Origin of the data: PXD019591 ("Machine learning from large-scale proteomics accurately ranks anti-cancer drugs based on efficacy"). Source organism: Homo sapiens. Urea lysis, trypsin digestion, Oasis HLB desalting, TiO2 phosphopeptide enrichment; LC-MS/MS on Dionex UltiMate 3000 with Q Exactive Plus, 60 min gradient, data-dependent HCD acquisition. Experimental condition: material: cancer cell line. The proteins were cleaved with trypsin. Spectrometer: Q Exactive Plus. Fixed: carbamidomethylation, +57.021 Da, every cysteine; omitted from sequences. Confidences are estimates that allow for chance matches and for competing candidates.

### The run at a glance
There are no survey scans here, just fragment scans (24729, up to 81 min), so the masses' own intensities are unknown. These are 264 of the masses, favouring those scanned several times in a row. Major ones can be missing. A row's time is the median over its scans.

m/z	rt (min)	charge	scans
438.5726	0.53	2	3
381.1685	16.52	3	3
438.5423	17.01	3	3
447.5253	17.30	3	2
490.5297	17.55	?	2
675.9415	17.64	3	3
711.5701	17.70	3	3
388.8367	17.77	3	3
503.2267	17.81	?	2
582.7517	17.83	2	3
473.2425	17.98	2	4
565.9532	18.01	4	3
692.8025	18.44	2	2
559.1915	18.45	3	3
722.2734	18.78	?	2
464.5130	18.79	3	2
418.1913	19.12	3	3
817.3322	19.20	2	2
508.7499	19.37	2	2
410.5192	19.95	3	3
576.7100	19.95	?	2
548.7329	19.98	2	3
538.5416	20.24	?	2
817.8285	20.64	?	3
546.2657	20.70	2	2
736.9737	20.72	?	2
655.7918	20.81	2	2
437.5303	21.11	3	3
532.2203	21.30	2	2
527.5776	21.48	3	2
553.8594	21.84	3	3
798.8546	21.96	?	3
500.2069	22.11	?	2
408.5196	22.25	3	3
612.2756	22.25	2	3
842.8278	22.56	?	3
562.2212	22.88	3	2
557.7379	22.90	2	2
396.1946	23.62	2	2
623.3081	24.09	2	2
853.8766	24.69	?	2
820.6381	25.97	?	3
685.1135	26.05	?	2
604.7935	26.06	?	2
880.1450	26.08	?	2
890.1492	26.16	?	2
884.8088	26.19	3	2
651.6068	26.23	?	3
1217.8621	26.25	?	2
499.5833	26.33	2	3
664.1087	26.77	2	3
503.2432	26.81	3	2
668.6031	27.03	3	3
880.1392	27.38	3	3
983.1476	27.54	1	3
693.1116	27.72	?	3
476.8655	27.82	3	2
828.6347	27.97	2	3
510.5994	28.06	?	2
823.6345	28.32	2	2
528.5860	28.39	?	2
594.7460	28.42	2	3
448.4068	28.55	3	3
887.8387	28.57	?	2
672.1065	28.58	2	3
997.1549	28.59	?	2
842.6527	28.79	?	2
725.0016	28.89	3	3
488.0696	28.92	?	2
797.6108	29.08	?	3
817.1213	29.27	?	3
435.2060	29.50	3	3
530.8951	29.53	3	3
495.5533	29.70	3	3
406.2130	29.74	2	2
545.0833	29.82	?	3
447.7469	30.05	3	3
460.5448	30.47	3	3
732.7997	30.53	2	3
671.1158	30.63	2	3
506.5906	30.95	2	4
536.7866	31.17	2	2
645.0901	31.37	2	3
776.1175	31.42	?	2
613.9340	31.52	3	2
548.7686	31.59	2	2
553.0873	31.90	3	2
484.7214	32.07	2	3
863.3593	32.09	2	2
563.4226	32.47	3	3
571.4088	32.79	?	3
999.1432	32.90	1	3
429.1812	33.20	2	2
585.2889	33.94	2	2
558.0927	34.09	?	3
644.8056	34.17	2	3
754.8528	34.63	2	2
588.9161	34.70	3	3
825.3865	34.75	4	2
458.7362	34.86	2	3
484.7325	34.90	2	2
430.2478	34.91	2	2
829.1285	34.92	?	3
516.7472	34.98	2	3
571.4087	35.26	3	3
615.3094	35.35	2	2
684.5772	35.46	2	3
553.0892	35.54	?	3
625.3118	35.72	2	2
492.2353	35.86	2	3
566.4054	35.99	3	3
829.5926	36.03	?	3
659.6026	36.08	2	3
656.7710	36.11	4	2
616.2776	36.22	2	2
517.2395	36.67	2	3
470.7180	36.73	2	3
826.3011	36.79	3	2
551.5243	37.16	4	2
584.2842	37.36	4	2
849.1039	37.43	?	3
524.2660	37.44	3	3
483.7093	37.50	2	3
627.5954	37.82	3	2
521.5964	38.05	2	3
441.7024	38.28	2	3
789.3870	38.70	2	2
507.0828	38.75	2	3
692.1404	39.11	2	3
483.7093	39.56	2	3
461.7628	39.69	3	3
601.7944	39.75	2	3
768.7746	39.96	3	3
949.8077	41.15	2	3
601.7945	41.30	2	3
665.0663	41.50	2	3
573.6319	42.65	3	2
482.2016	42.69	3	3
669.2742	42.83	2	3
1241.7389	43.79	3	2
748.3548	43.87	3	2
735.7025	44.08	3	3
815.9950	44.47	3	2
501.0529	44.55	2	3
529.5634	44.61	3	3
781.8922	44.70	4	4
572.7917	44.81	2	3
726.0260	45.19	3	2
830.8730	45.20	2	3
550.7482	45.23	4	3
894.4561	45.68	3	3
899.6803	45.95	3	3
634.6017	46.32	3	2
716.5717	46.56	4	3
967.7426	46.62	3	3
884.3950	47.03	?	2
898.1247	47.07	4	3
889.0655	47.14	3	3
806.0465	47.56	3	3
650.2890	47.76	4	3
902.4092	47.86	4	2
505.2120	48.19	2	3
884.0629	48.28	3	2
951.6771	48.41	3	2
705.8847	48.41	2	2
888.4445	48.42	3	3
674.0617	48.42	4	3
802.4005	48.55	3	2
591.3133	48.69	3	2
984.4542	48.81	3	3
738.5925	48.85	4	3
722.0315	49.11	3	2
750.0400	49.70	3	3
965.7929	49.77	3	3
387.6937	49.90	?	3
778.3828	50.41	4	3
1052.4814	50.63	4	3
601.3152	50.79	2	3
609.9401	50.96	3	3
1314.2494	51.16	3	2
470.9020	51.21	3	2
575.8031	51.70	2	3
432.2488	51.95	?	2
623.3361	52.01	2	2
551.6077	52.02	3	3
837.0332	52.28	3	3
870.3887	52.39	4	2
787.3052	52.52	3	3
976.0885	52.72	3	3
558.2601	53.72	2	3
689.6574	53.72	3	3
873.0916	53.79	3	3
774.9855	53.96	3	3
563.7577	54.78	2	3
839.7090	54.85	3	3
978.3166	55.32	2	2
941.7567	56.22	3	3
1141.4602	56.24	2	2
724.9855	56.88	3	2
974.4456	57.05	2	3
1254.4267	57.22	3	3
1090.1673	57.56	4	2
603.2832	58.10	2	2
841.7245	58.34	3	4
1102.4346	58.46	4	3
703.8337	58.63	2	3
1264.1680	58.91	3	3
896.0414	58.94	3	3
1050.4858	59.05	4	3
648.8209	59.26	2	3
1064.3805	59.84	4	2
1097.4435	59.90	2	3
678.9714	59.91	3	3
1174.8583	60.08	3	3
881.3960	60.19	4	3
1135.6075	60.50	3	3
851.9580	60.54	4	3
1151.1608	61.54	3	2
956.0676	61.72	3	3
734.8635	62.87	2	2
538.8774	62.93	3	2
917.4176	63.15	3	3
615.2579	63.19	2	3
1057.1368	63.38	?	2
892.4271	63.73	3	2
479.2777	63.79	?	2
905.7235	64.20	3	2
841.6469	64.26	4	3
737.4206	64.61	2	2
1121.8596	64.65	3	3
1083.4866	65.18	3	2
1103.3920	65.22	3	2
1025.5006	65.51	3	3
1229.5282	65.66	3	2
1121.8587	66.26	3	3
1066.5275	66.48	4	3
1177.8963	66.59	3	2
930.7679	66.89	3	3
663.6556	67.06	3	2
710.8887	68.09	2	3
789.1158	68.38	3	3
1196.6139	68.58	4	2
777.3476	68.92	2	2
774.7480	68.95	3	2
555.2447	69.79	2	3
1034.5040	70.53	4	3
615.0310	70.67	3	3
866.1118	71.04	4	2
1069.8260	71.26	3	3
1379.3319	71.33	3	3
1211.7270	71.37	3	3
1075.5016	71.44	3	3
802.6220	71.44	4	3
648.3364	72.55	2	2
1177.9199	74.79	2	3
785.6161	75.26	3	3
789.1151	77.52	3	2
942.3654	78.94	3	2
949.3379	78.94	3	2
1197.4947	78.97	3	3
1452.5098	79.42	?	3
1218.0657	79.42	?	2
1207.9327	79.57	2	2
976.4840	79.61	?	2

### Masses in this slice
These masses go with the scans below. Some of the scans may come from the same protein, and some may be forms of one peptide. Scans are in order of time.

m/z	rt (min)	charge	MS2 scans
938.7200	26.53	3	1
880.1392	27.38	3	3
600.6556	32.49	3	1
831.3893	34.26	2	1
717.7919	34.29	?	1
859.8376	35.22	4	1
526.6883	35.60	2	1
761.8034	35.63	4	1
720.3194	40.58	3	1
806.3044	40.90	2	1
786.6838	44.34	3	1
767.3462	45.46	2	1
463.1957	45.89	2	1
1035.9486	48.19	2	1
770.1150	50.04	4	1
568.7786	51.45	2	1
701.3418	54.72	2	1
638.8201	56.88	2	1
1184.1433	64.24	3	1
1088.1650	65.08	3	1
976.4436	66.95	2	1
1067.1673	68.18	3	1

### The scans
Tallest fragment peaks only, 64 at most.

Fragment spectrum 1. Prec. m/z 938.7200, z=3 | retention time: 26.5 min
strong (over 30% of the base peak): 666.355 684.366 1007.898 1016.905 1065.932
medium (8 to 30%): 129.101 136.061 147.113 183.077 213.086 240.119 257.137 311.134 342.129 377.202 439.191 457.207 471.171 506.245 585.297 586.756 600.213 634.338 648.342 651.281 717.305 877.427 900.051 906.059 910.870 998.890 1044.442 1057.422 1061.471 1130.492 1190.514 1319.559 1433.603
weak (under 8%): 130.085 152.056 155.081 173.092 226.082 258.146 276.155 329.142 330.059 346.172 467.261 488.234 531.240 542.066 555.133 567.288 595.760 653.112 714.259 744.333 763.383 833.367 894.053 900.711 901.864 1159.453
Ranked matches:
  EAQQKVPDEEENEES[+79.9663]DNEKETEK | 0.99
Source protein: DNA topoisomerase 2-alpha (TOP2A, P11388)
Interpreted peaks:
y_1: 147.113
y_2: 276.155
y_3: 377.202
y_4: 506.245
y_5: 634.338
y_6: 763.383
y_7: 877.427
y_9: 1159.453
b_3: 329.142
b_4: 457.207
b_5: 585.297
b_6: 684.366
y_1-H2O: 129.101
y_1-NH3: 130.085
y_2-H2O: 258.146
y_4-H2O: 488.234
y_9-H3PO4: 1061.471
y_9-H3PO4++: 531.240
y_10-H3PO4: 1190.514
y_10-H3PO4++: 595.760
y_11-H3PO4: 1319.559
y_12-H3PO4: 1433.603
y_12-H3PO4++: 717.305
y_15-H3PO4++: 910.870
y_17-H3PO4++: 1016.905
y_19-H3PO4++: 1130.492
b_2-H2O: 183.077
b_3-H2O: 311.134
b_4-H2O: 439.191
b_5-H2O: 567.288
b_6-H2O: 666.355
a_2: 173.092
parent-H3PO4+++: 906.059
int. PD: 213.086
int. PDE: 342.129
int. PDEE: 471.171
int. PDEEE: 600.213
int. PDEEEN: 714.259

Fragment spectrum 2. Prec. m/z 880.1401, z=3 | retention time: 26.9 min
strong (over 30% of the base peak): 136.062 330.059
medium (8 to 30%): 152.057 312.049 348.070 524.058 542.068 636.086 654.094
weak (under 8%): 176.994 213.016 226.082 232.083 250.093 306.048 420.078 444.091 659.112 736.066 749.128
Ranked matches: unknown

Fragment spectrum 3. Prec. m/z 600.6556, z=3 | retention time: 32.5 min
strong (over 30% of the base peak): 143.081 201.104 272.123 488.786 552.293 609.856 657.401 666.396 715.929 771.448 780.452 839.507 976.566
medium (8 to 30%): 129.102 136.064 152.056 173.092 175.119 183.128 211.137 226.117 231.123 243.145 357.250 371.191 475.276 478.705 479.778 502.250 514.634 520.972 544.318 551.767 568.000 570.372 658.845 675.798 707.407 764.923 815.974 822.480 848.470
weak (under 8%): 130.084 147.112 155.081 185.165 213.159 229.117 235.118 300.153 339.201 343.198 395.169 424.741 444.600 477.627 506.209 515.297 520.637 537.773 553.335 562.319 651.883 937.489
Ranked matches:
  AAEVLNKHS[+79.9663]LSGRPLK | 0.98
Source protein: Heterogeneous nuclear ribonucleoprotein M (HNRNPM, P52272)
Interpreted peaks:
y_1: 147.112
y_3: 357.250
y_5: 570.372
y_6: 657.401
y_8: 937.489
y_9++: 537.773
y_11++: 658.845
y_13++: 764.923
b_2: 143.081
b_3: 272.123
b_4: 371.191
y_1-H2O: 129.102
y_1-NH3: 130.084
y_5-NH3: 553.335
y_8-H3PO4: 839.507
y_9-H3PO4: 976.566
y_9-H3PO4++: 488.786
y_11-H3PO4++: 609.856
y_12-H3PO4++: 666.396
y_13-H3PO4++: 715.929
y_14-H3PO4++: 780.452
y_15-H3PO4++: 815.974
a_4: 343.198
parent-H3PO4+++: 568.000
int. VL-CO: 185.165
int. VL: 213.159
int. EV: 229.117
int. NK: 243.145
int. AEV: 300.153

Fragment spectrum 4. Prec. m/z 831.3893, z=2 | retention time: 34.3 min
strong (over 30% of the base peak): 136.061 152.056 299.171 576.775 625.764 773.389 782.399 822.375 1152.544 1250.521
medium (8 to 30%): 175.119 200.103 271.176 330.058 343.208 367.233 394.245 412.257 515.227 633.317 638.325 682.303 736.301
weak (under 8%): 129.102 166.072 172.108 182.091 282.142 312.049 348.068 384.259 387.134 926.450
Ranked matches:
  QAVIPECKPES[+79.9663]PAR | 0.99
Source protein: REST corepressor 2 (RCOR2, Q8IZ40)
Interpreted peaks:
y_1: 175.119
y_3: 343.208
y_6: 736.301
y_10: 1250.521
y_10++: 625.764
y_11++: 682.303
b_2: 200.103
b_3: 299.171
b_4: 412.257
y_6-H3PO4: 638.325
y_8-H3PO4: 926.450
y_10-H3PO4: 1152.544
y_10-H3PO4++: 576.775
y_11-H3PO4++: 633.317
b_2-H2O: 182.091
b_3-NH3: 282.142
b_4-H2O: 394.245
a_2: 172.108
a_3: 271.176
a_4: 384.259
parent-H3PO4++: 782.399
parent-H2O++: 822.375
int. PEC: 387.134
int. PECK: 515.227

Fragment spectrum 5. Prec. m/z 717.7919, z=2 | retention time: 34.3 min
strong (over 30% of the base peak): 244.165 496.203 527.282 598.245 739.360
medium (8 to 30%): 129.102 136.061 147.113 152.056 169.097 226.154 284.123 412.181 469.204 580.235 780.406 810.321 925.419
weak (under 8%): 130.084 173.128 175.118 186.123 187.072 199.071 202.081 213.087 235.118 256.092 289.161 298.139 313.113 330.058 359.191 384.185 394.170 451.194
Ranked matches:
  GGVS[+79.9663]EGEPDPADPK | 0.99
Source protein: REST corepressor 2 (RCOR2, Q8IZ40)
Interpreted peaks:
y_1: 147.113
y_2: 244.165
y_3: 359.191
y_5: 527.282
y_7: 739.360
y_9: 925.419
y_1-H2O: 129.102
y_2-H2O: 226.154
b_5-H3PO4: 412.181
b_6-H3PO4: 469.204
b_7-H3PO4: 598.245
b_9-H3PO4: 810.321
a_3: 186.123
int. PA: 169.097
int. EG: 187.072
int. PD: 213.087
int. GEP: 284.123
int. PDPAD: 496.203

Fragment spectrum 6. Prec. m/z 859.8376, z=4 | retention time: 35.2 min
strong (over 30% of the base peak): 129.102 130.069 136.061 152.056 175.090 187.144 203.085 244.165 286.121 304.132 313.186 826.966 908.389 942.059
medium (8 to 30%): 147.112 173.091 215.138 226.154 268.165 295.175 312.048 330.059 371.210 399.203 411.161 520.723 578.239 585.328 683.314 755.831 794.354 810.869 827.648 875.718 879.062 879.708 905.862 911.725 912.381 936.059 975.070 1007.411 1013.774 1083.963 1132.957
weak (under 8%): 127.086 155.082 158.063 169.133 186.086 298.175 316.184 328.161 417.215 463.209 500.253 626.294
Ranked matches:
  MATLTS[+79.9663]GGEKPNKDLES[+79.9663]CSDDDNQGSKS[+79.9663]PK | 0.30
  MATLTSGGEKPNKDLES[+79.9663]CS[+79.9663]DDDNQGSKS[+79.9663]PK | 0.25
  MATLTS[+79.9663]GGEKPNKDLESCS[+79.9663]DDDNQGSKS[+79.9663]PK | 0.15
  MATLT[+79.9663]SGGEKPNKDLES[+79.9663]CSDDDNQGSKS[+79.9663]PK | 0.05
  something unlisted | 0.25
Same sequence; the site is what is uncertain.
Source protein: G patch domain-containing protein 4 (GPATCH4, Q5T3I0), if the peptide is right
Interpreted peaks for the leading candidate:
y_1: 147.112
y_2: 244.165
y_3: 411.161
y_5: 626.294
y_6: 683.314
y_8++: 463.209
y_9++: 520.723
y_10++: 578.239
b_2: 203.085
b_3: 304.132
b_4: 417.215
b_14++: 755.831
y_1-H2O: 129.102
y_2-H2O: 226.154
y_3-H3PO4: 313.186
y_8-NH3: 908.389
b_3-H2O: 286.121
b_4-H2O: 399.203
b_5-H2O: 500.253
a_2: 175.090
int. AT-H2O: 155.082
int. AT: 173.091
int. QG: 186.086
int. TL-CO: 187.144
int. TL: 215.138
int. TLT-H2O: 298.175
int. TLT: 316.184

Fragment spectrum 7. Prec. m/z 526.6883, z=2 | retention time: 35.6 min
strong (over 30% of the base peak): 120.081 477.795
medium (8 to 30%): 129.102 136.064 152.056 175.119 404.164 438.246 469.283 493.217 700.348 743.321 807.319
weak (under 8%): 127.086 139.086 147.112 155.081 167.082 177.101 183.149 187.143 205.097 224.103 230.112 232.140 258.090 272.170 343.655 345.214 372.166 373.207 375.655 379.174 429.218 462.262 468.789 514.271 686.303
Ranked matches:
  FGS[+79.9663]GMNM[+15.9949]GR | 0.99
Source protein: Heterogeneous nuclear ribonucleoprotein M (HNRNPM, P52272)
Interpreted peaks:
y_1: 175.119
y_2: 232.140
y_3: 379.174
y_4: 493.217
b_2: 205.097
y_4-CH4SO: 429.218
y_7-H3PO4++: 375.655
y_8-H3PO4: 807.319
y_8-H3PO4++: 404.164
a_2: 177.101
F immonium: 120.081

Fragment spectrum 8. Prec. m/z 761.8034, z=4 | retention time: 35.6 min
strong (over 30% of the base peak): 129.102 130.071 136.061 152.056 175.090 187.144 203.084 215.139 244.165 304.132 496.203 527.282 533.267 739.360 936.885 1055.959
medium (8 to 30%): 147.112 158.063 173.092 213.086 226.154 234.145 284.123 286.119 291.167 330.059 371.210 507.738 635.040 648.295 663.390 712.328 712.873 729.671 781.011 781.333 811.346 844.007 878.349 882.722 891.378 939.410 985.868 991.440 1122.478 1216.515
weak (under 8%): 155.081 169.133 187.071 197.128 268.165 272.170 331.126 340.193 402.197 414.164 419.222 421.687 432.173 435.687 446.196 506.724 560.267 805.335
Ranked matches:
  MATLTSGGEKPNKDLES[+79.9663]CS[+79.9663]DDDNQGSK | 0.40
  MATLTS[+79.9663]GGEKPNKDLES[+79.9663]CSDDDNQGSK | 0.20
  MATLT[+79.9663]SGGEKPNKDLES[+79.9663]CSDDDNQGSK | 0.10
  MATLTS[+79.9663]GGEKPNKDLESCS[+79.9663]DDDNQGSK | 0.05
  something unlisted | 0.25
Same sequence; the site is what is uncertain.
Source protein: G patch domain-containing protein 4 (GPATCH4, Q5T3I0), if the peptide is right
Interpreted peaks for the leading candidate:
y_1: 147.112
y_2: 234.145
y_3: 291.167
y_4: 419.222
y_5: 533.267
y_6: 648.295
y_8: 878.349
b_2: 203.084
b_3: 304.132
y_1-H2O: 129.102
y_4-NH3: 402.197
y_17-H3PO4++: 985.868
b_3-H2O: 286.119
a_2: 175.090
int. SGGE: 331.126

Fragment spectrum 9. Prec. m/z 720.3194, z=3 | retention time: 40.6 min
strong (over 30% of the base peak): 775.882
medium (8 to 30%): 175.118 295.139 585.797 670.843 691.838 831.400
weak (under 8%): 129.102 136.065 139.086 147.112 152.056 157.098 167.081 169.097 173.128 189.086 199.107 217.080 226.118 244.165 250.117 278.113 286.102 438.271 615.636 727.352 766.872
Ranked matches:
  SES[+79.9663]PQPAPDWGSQRPFHR | 0.85
  something unlisted | 0.15
Source protein: HCLS1-associated protein X-1 (HAX1, O00165)
Interpreted peaks:
y_1: 175.118
y_9++: 585.797
y_11++: 691.838
y_12++: 727.352
y_13++: 775.882
b_2: 217.080
y_13-H2O++: 766.872
y_14-NH3++: 831.400
b_3-H3PO4: 286.102
a_2: 189.086
int. PA: 169.097
int. PQ: 226.118

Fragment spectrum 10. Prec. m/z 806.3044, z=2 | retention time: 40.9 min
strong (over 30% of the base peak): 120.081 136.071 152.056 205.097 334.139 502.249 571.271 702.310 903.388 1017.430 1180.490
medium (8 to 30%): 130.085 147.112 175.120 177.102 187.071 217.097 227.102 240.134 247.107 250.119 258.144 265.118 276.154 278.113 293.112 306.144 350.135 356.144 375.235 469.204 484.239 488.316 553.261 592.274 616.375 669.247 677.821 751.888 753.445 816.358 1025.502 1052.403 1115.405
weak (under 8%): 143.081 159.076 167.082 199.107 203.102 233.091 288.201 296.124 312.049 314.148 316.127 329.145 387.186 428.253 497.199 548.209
Ranked matches:
  FGEYNSNMS[+79.9663]PEEK | 0.99
Source protein: Nucleolar protein 14 (NOP14, P78316)
Interpreted peaks:
y_1: 147.112
y_2: 276.154
y_4: 502.249
y_5: 669.247
y_9: 1115.405
b_2: 205.097
b_3: 334.139
b_4: 497.199
y_1-NH3: 130.085
y_2-H2O: 258.144
y_3-H2O: 387.186
y_4-H2O: 484.239
y_5-H3PO4: 571.271
y_6-H3PO4: 702.310
y_7-H3PO4: 816.358
y_8-H3PO4: 903.388
y_9-H3PO4: 1017.430
y_10-H3PO4: 1180.490
b_3-H2O: 316.127
a_2: 177.102
a_3: 306.144
a_4: 469.204
int. GE-CO: 159.076
int. GE: 187.071
int. PE-CO: 199.107
int. PE: 227.102
int. YN-CO: 250.119
int. EY-CO: 265.118
int. YN: 278.113
int. EY: 293.112
int. GEY: 350.135
int. PEE: 356.144
F immonium: 120.081

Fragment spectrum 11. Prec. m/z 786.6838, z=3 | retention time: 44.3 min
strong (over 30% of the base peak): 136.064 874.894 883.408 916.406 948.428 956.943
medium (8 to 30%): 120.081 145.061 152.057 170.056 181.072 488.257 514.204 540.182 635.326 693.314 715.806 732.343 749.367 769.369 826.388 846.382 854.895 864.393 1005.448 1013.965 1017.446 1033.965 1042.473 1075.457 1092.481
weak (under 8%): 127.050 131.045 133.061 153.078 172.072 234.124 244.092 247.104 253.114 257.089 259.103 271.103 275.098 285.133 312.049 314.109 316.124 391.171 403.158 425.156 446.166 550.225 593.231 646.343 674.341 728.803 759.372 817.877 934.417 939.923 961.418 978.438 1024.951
Ranked matches: no peptide assigned

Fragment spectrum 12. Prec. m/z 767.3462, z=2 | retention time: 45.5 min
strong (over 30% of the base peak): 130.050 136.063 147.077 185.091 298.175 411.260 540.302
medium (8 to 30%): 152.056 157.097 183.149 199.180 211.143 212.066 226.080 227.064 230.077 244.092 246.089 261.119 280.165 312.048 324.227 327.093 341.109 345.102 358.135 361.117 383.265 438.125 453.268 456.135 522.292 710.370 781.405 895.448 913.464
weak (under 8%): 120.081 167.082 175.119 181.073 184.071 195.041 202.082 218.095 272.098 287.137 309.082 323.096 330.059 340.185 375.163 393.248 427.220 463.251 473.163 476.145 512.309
Ranked matches:
  SPLIESTANMDNNQ | 0.99
Source protein: Protein phosphatase 1 regulatory subunit 12A (PPP1R12A, O14974)
Interpreted peaks:
y_1: 147.077
y_2: 261.119
y_3: 375.163
b_2: 185.091
b_3: 298.175
b_4: 411.260
b_5: 540.302
b_9: 913.464
y_1-NH3: 130.050
y_2-NH3: 244.092
y_3-NH3: 358.135
y_4-NH3: 473.163
b_2-H2O: 167.082
b_3-H2O: 280.165
b_4-H2O: 393.248
b_5-H2O: 522.292
b_7-H2O: 710.370
b_8-H2O: 781.405
b_9-H2O: 895.448
a_2: 157.097
a_4: 383.265
a_5: 512.309
int. PL-CO: 183.149
int. DN-CO: 202.082
int. PL: 211.143
int. NM-CO: 218.095
int. DN: 230.077
int. NM: 246.089
int. PLI: 324.227
int. NMD: 361.117
int. PLIE: 453.268

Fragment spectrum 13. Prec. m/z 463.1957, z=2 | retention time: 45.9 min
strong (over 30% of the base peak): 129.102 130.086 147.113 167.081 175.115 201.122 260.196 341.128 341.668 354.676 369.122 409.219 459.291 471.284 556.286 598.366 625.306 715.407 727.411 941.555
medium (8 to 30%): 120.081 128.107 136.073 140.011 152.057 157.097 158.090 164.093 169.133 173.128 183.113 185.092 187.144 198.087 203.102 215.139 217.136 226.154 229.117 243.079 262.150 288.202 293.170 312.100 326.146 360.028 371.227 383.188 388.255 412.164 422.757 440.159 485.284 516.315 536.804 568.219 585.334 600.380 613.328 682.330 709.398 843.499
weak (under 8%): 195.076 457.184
Ranked matches:
  [-17.0265]-QMS[+79.9663]GAQIK | 0.99
Source protein: Poly(rC)-binding protein 1 (PCBP1, Q15365) (or a close relative)
Interpreted peaks:
y_1: 147.113
y_2: 260.196
y_3: 388.255
y_4: 459.291
y_5: 516.315
b_2: 243.079
y_1-H2O: 129.102
y_1-NH3: 130.086
y_3-NH3: 371.227
y_6-H3PO4: 585.334
y_6-H3PO4++: 293.170
b_3-H3PO4: 312.100
b_4-H3PO4: 369.122
b_5-H3PO4: 440.159
b_6-H3PO4: 568.219

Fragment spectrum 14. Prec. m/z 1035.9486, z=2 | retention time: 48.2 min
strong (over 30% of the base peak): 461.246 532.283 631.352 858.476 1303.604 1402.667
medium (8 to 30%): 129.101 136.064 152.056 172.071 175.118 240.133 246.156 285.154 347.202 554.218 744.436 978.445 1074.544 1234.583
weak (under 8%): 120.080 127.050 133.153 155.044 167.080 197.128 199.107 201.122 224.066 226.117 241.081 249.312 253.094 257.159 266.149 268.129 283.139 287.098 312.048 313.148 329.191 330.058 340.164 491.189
Ranked matches:
  GNIDGNVS[+79.9663]CSENLVANTAR | 0.99
Source protein: PHD finger protein 3 (PHF3, Q92576)
Interpreted peaks:
y_1: 175.118
y_2: 246.156
y_3: 347.202
y_4: 461.246
y_5: 532.283
y_6: 631.352
y_7: 744.436
y_8: 858.476
y_10: 1074.544
y_11: 1234.583
b_2: 172.071
b_3: 285.154
y_3-H2O: 329.191
y_12-H3PO4: 1303.604
y_13-H3PO4: 1402.667
b_2-NH3: 155.044
b_3-NH3: 268.129
b_6-NH3: 554.218
a_3: 257.159
int. DGN: 287.098

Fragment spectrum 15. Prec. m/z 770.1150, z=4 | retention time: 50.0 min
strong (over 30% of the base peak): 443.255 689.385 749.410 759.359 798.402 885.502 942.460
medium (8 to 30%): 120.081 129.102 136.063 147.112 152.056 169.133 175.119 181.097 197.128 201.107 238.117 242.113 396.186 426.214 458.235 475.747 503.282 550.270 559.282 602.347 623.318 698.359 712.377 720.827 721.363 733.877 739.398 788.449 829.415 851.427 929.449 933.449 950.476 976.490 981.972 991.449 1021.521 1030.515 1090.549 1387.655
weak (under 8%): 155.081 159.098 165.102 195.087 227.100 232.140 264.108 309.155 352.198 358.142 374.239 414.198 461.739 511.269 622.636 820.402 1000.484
Ranked matches:
  VKEEHLDVAS[+79.9663]PDKASS[+79.9663]PELPVSVENIK | 0.55
  VKEEHLDVASPDKAS[+79.9663]S[+79.9663]PELPVSVENIK | 0.25
  VKEEHLDVAS[+79.9663]PDKAS[+79.9663]SPELPVSVENIK | 0.20
Same sequence; the site is what is uncertain.
Source protein: Lethal(3)malignant brain tumor-like protein 2 (L3MBTL2, Q969R5)
Interpreted peaks for the leading candidate:
y_1: 147.112
y_3: 374.239
y_4: 503.282
y_5: 602.347
y_6: 689.385
y_7: 788.449
y_8: 885.502
y_8++: 443.255
b_5: 623.318
b_7: 851.427
b_7++: 426.214
b_8: 950.476
b_8++: 475.747
b_9: 1021.521
b_9++: 511.269
y_1-H2O: 129.102
b_8-NH3: 933.449
b_10-H3PO4: 1090.549
b_18-H3PO4++: 991.449

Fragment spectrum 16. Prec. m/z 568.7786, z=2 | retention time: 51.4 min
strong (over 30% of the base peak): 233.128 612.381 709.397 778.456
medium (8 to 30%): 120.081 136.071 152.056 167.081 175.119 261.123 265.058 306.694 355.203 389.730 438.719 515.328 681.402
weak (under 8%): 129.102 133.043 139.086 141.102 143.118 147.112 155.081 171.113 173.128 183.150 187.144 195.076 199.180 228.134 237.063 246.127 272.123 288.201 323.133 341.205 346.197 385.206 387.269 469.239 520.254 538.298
Ranked matches:
  PYPS[+79.9663]PGAVLR | 0.99
Source protein: Polyglutamine-binding protein 1 (PQBP1, O60828)
Interpreted peaks:
y_1: 175.119
y_2: 288.201
y_3: 387.269
y_5: 515.328
y_6: 612.381
y_6++: 306.694
y_8++: 438.719
y_9++: 520.254
b_2: 261.123
y_7-H3PO4: 681.402
y_7-H3PO4++: 341.205
y_8-H3PO4: 778.456
y_8-H3PO4++: 389.730
a_2: 233.128
int. AV-CO: 143.118
int. PG: 155.081
int. AV: 171.113
int. GAV: 228.134
int. PS[+79.9663]-CO: 237.063
int. PS[+79.9663]: 265.058

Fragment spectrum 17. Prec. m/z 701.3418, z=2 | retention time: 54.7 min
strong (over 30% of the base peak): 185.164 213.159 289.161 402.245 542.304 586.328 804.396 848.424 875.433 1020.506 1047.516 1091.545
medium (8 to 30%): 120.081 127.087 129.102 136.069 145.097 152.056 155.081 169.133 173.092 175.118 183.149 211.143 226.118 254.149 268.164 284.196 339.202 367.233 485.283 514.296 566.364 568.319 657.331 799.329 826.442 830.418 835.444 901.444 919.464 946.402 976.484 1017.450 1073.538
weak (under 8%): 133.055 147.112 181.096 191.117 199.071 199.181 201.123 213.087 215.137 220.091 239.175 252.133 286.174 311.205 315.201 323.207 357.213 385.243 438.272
Ranked matches:
  VLATAFDTT[+79.9663]LGGR | 0.90
  VLATAFDT[+79.9663]TLGGR | 0.10
Same sequence; the site is what is uncertain.
Source protein: Heat shock 70 kDa protein 4 (HSPA4, P34932)
Interpreted peaks for the leading candidate:
y_1: 175.118
y_3: 289.161
y_4: 402.245
y_7: 799.329
y_8: 946.402
b_2: 213.159
b_3: 284.196
b_4: 385.243
y_5-H3PO4: 485.283
y_6-H3PO4: 586.328
y_8-H3PO4: 848.424
y_9-H3PO4: 919.464
y_10-H3PO4: 1020.506
y_11-H3PO4: 1091.545
b_4-H2O: 367.233
b_5-H2O: 438.272
a_2: 185.164
int. AT-CO: 145.097
int. AT-H2O: 155.081
int. AT: 173.092
int. LAT-H2O: 268.164
int. LAT: 286.174
int. LATA: 357.213
F immonium: 120.081

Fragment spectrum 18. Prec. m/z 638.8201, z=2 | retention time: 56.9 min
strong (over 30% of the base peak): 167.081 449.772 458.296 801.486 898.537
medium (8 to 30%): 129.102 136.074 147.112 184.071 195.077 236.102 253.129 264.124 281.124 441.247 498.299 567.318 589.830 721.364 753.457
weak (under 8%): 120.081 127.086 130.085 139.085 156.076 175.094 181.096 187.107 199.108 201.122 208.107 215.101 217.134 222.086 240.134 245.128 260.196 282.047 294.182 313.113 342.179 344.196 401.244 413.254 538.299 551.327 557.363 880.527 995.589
Ranked matches:
  NS[+79.9663]PPPFVPTLK | 0.99
Source protein: Citron Rho-interacting kinase (CIT, O14578)
Interpreted peaks:
y_1: 147.112
y_2: 260.196
y_4: 458.296
y_5: 557.363
y_7: 801.486
y_7++: 401.244
y_8: 898.537
y_8++: 449.772
y_9: 995.589
y_9++: 498.299
b_2: 282.047
y_1-H2O: 129.102
y_1-NH3: 130.085
y_8-H2O: 880.527
b_2-H3PO4: 184.071
b_3-H3PO4: 281.124
b_7-H3PO4: 721.364
parent-H3PO4++: 589.830
int. PT-H2O: 181.096
int. PT: 199.108
int. PF-CO: 217.134
int. PF: 245.128
int. PPF: 342.179
int. PFV: 344.196
int. PPFV: 441.247
int. PPPFV: 538.299
F immonium: 120.081

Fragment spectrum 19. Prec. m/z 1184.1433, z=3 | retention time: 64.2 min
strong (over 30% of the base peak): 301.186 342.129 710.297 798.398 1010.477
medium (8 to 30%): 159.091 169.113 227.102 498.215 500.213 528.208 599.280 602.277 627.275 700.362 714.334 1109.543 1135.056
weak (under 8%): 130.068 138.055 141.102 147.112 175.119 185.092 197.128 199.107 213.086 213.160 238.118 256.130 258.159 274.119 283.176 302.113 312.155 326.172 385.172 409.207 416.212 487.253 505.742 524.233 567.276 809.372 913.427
Ranked matches:
  TDPASLETGQDS[+79.9663]EDDSGEPEDWVPDPVDADPGK | 0.35
  TDPASLETGQDSEDDS[+79.9663]GEPEDWVPDPVDADPGK | 0.30
  TDPASLET[+79.9663]GQDSEDDSGEPEDWVPDPVDADPGK | 0.15
  TDPAS[+79.9663]LETGQDSEDDSGEPEDWVPDPVDADPGK | 0.05
Same sequence; the site is what is uncertain.
Source protein: Anaphase-promoting complex subunit 2 (ANAPC2, Q9UJX6)
Interpreted peaks for the leading candidate:
y_1: 147.112
y_3: 301.186
y_4: 416.212
y_5: 487.253
y_6: 602.277
y_8: 798.398
y_9: 913.427
y_10: 1010.477
y_10++: 505.742
y_11: 1109.543
b_4: 385.172
b_7: 714.334
y_3-H2O: 283.176
b_6-H2O: 567.276
int. DP-CO: 185.092
int. VP: 197.128
int. EP-CO: 199.107
int. DP: 213.086
int. EP: 227.102
int. PAS-H2O: 238.118
int. PAS: 256.130
int. DW-CO: 274.119
int. DW: 302.113
int. VPD: 312.155
int. PED: 342.129
int. VPDP: 409.207
int. PVDAD: 498.215
int. PDPVD: 524.233
int. PEDW: 528.208
int. PEDWV: 627.275
W immonium: 159.091

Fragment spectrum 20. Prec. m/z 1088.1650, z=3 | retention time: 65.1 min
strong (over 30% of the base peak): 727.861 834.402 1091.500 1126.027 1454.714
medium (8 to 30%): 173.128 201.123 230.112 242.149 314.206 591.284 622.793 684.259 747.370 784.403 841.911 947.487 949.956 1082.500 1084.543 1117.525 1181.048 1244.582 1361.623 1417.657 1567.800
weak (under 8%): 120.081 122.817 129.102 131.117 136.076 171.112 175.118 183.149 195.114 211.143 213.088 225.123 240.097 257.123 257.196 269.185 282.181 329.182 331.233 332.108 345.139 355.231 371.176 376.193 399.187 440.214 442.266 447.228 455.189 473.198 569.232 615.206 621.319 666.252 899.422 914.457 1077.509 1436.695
Ranked matches:
  SLLQSEQQPS[+79.9663]WTDDLPLCHLSGVGSASNR | 0.98
Source protein: TGF-beta-activated kinase 1 and MAP3K7-binding protein 1 (TAB1, Q15750)
Interpreted peaks:
y_1: 175.118
y_3: 376.193
y_4: 447.228
y_6: 591.284
y_8: 747.370
y_9: 834.402
y_10: 947.487
y_11: 1084.543
y_12: 1244.582
y_12++: 622.793
y_14: 1454.714
y_14++: 727.861
y_15: 1567.800
y_15++: 784.403
y_16++: 841.911
y_17++: 899.422
y_18++: 949.956
b_2: 201.123
b_3: 314.206
b_4: 442.266
b_8: 914.457
y_14-H2O: 1436.695
y_20-H3PO4++: 1077.509
y_21-H3PO4++: 1126.027
a_2: 173.128
parent-NH3+++: 1082.500
int. LP-CO: 183.149
int. LP: 211.143
int. LQ: 242.149
int. QQ: 257.123
int. LQS: 329.182
int. TDD: 332.108
int. QSE: 345.139
int. LLQ: 355.231
int. PLC: 371.176
int. QSEQ: 473.198
int. PLCHL: 621.319

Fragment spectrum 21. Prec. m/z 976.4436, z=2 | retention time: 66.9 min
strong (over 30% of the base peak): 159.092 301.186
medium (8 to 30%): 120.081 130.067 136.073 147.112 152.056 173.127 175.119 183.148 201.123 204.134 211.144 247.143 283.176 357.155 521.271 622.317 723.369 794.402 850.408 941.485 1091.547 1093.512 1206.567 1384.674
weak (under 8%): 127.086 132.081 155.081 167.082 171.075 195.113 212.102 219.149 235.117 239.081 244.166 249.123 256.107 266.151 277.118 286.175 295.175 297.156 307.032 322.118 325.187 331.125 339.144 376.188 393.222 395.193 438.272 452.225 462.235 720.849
Ranked matches:
  WS[+79.9663]TISENLFATTGYPGK | 0.80
  WST[+79.9663]ISENLFATTGYPGK | 0.20
Same sequence; the site is what is uncertain.
Source protein: Nucleoporin Nup37 (NUP37, Q8NFH4)
Interpreted peaks for the leading candidate:
y_1: 147.112
y_2: 204.134
y_3: 301.186
y_5: 521.271
y_6: 622.317
y_7: 723.369
y_8: 794.402
y_13: 1384.674
y_3-H2O: 283.176
y_9-H2O++: 462.235
b_2-H3PO4: 256.107
b_3-H3PO4: 357.155
int. PG-CO: 127.086
int. PG: 155.081
int. IS-CO: 173.127
int. IS: 201.123
int. SEN: 331.125
F immonium: 120.081
W immonium: 159.092

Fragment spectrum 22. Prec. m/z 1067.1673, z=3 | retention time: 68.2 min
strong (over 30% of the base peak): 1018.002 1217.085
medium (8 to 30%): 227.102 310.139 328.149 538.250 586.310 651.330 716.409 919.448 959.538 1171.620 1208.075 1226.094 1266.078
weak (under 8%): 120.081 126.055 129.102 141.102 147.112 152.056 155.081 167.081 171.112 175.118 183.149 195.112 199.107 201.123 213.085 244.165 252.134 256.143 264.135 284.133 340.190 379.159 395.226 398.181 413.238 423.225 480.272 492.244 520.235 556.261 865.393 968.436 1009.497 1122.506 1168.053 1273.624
Ranked matches:
  DLPETIPWNPTPSMGGPGT[+79.9663]PDSRPPFLSR | 0.60
  DLPETIPWNPTPS[+79.9663]MGGPGTPDSRPPFLSR | 0.30
Same sequence; the site is what is uncertain.
Source protein: Serine/threonine-protein kinase N1 (PKN1, Q16512)
Interpreted peaks for the leading candidate:
y_1: 175.118
y_6: 716.409
y_8: 959.538
y_8++: 480.272
y_10: 1171.620
y_10++: 586.310
y_18++: 968.436
y_23++: 1266.078
b_5: 556.261
y_18-H3PO4++: 919.448
y_23-H3PO4++: 1217.085
y_24-H3PO4++: 1273.624
b_5-H2O: 538.250
b_6-H2O: 651.330
a_2: 201.123
int. GP: 155.081
int. PT-CO: 171.112
int. PP: 195.112
int. PT: 199.107
int. PD: 213.085
int. PE: 227.102
int. PET-H2O: 310.139
int. PET: 328.149
int. PWN: 398.181
F immonium: 120.081

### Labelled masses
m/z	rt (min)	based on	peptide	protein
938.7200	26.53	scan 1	EAQQKVPDEEENEES[+79.9663]DNEKETEK	TOP2A
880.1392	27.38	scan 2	not assigned	-
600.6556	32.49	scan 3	AAEVLNKHS[+79.9663]LSGRPLK	HNRNPM
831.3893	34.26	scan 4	QAVIPECKPES[+79.9663]PAR	RCOR2
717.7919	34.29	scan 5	GGVS[+79.9663]EGEPDPADPK	RCOR2
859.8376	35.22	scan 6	MATLTS[+79.9663]GGEKPNKDLES[+79.9663]CSDDDNQGSKS[+79.9663]PK (only a guess)	GPATCH4, if the peptide is right
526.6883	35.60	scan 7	FGS[+79.9663]GMNM[+15.9949]GR	HNRNPM
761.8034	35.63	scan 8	MATLTSGGEKPNKDLES[+79.9663]CS[+79.9663]DDDNQGSK (only a guess)	GPATCH4, if the peptide is right
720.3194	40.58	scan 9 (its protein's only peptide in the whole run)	SES[+79.9663]PQPAPDWGSQRPFHR	HAX1 (rests on one peptide)
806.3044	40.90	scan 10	FGEYNSNMS[+79.9663]PEEK	NOP14
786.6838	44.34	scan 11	not assigned	-
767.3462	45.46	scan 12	SPLIESTANMDNNQ	PPP1R12A
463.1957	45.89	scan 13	[-17.0265]-QMS[+79.9663]GAQIK	PCBP1 (or a close relative)
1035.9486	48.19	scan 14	GNIDGNVS[+79.9663]CSENLVANTAR	PHF3
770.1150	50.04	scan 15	VKEEHLDVAS[+79.9663]PDKASS[+79.9663]PELPVSVENIK (site uncertain)	L3MBTL2
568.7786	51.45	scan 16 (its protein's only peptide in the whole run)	PYPS[+79.9663]PGAVLR	PQBP1 (rests on one peptide)
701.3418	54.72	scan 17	VLATAFDTT[+79.9663]LGGR (site uncertain)	HSPA4
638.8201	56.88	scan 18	NS[+79.9663]PPPFVPTLK	CIT
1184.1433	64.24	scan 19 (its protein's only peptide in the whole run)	TDPASLETGQDS[+79.9663]EDDSGEPEDWVPDPVDADPGK (site uncertain)	ANAPC2 (rests on one peptide)
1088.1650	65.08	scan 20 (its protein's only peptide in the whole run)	SLLQSEQQPS[+79.9663]WTDDLPLCHLSGVGSASNR	TAB1 (rests on one peptide)
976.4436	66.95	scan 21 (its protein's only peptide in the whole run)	WS[+79.9663]TISENLFATTGYPGK (site uncertain)	NUP37 (rests on one peptide)
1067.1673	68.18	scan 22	DLPETIPWNPTPSMGGPGT[+79.9663]PDSRPPFLSR (site uncertain)	PKN1

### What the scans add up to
- Scans 3 and 7: 2 peptides of Heterogeneous nuclear ribonucleoprotein M (HNRNPM, P52272). These scans cover residues 128-143 and 363-371 of its 730 residues.
- Scans 4 and 5: 2 peptides of REST corepressor 2 (RCOR2, Q8IZ40). These scans cover residues 53-66 and 210-223 of its 523 residues.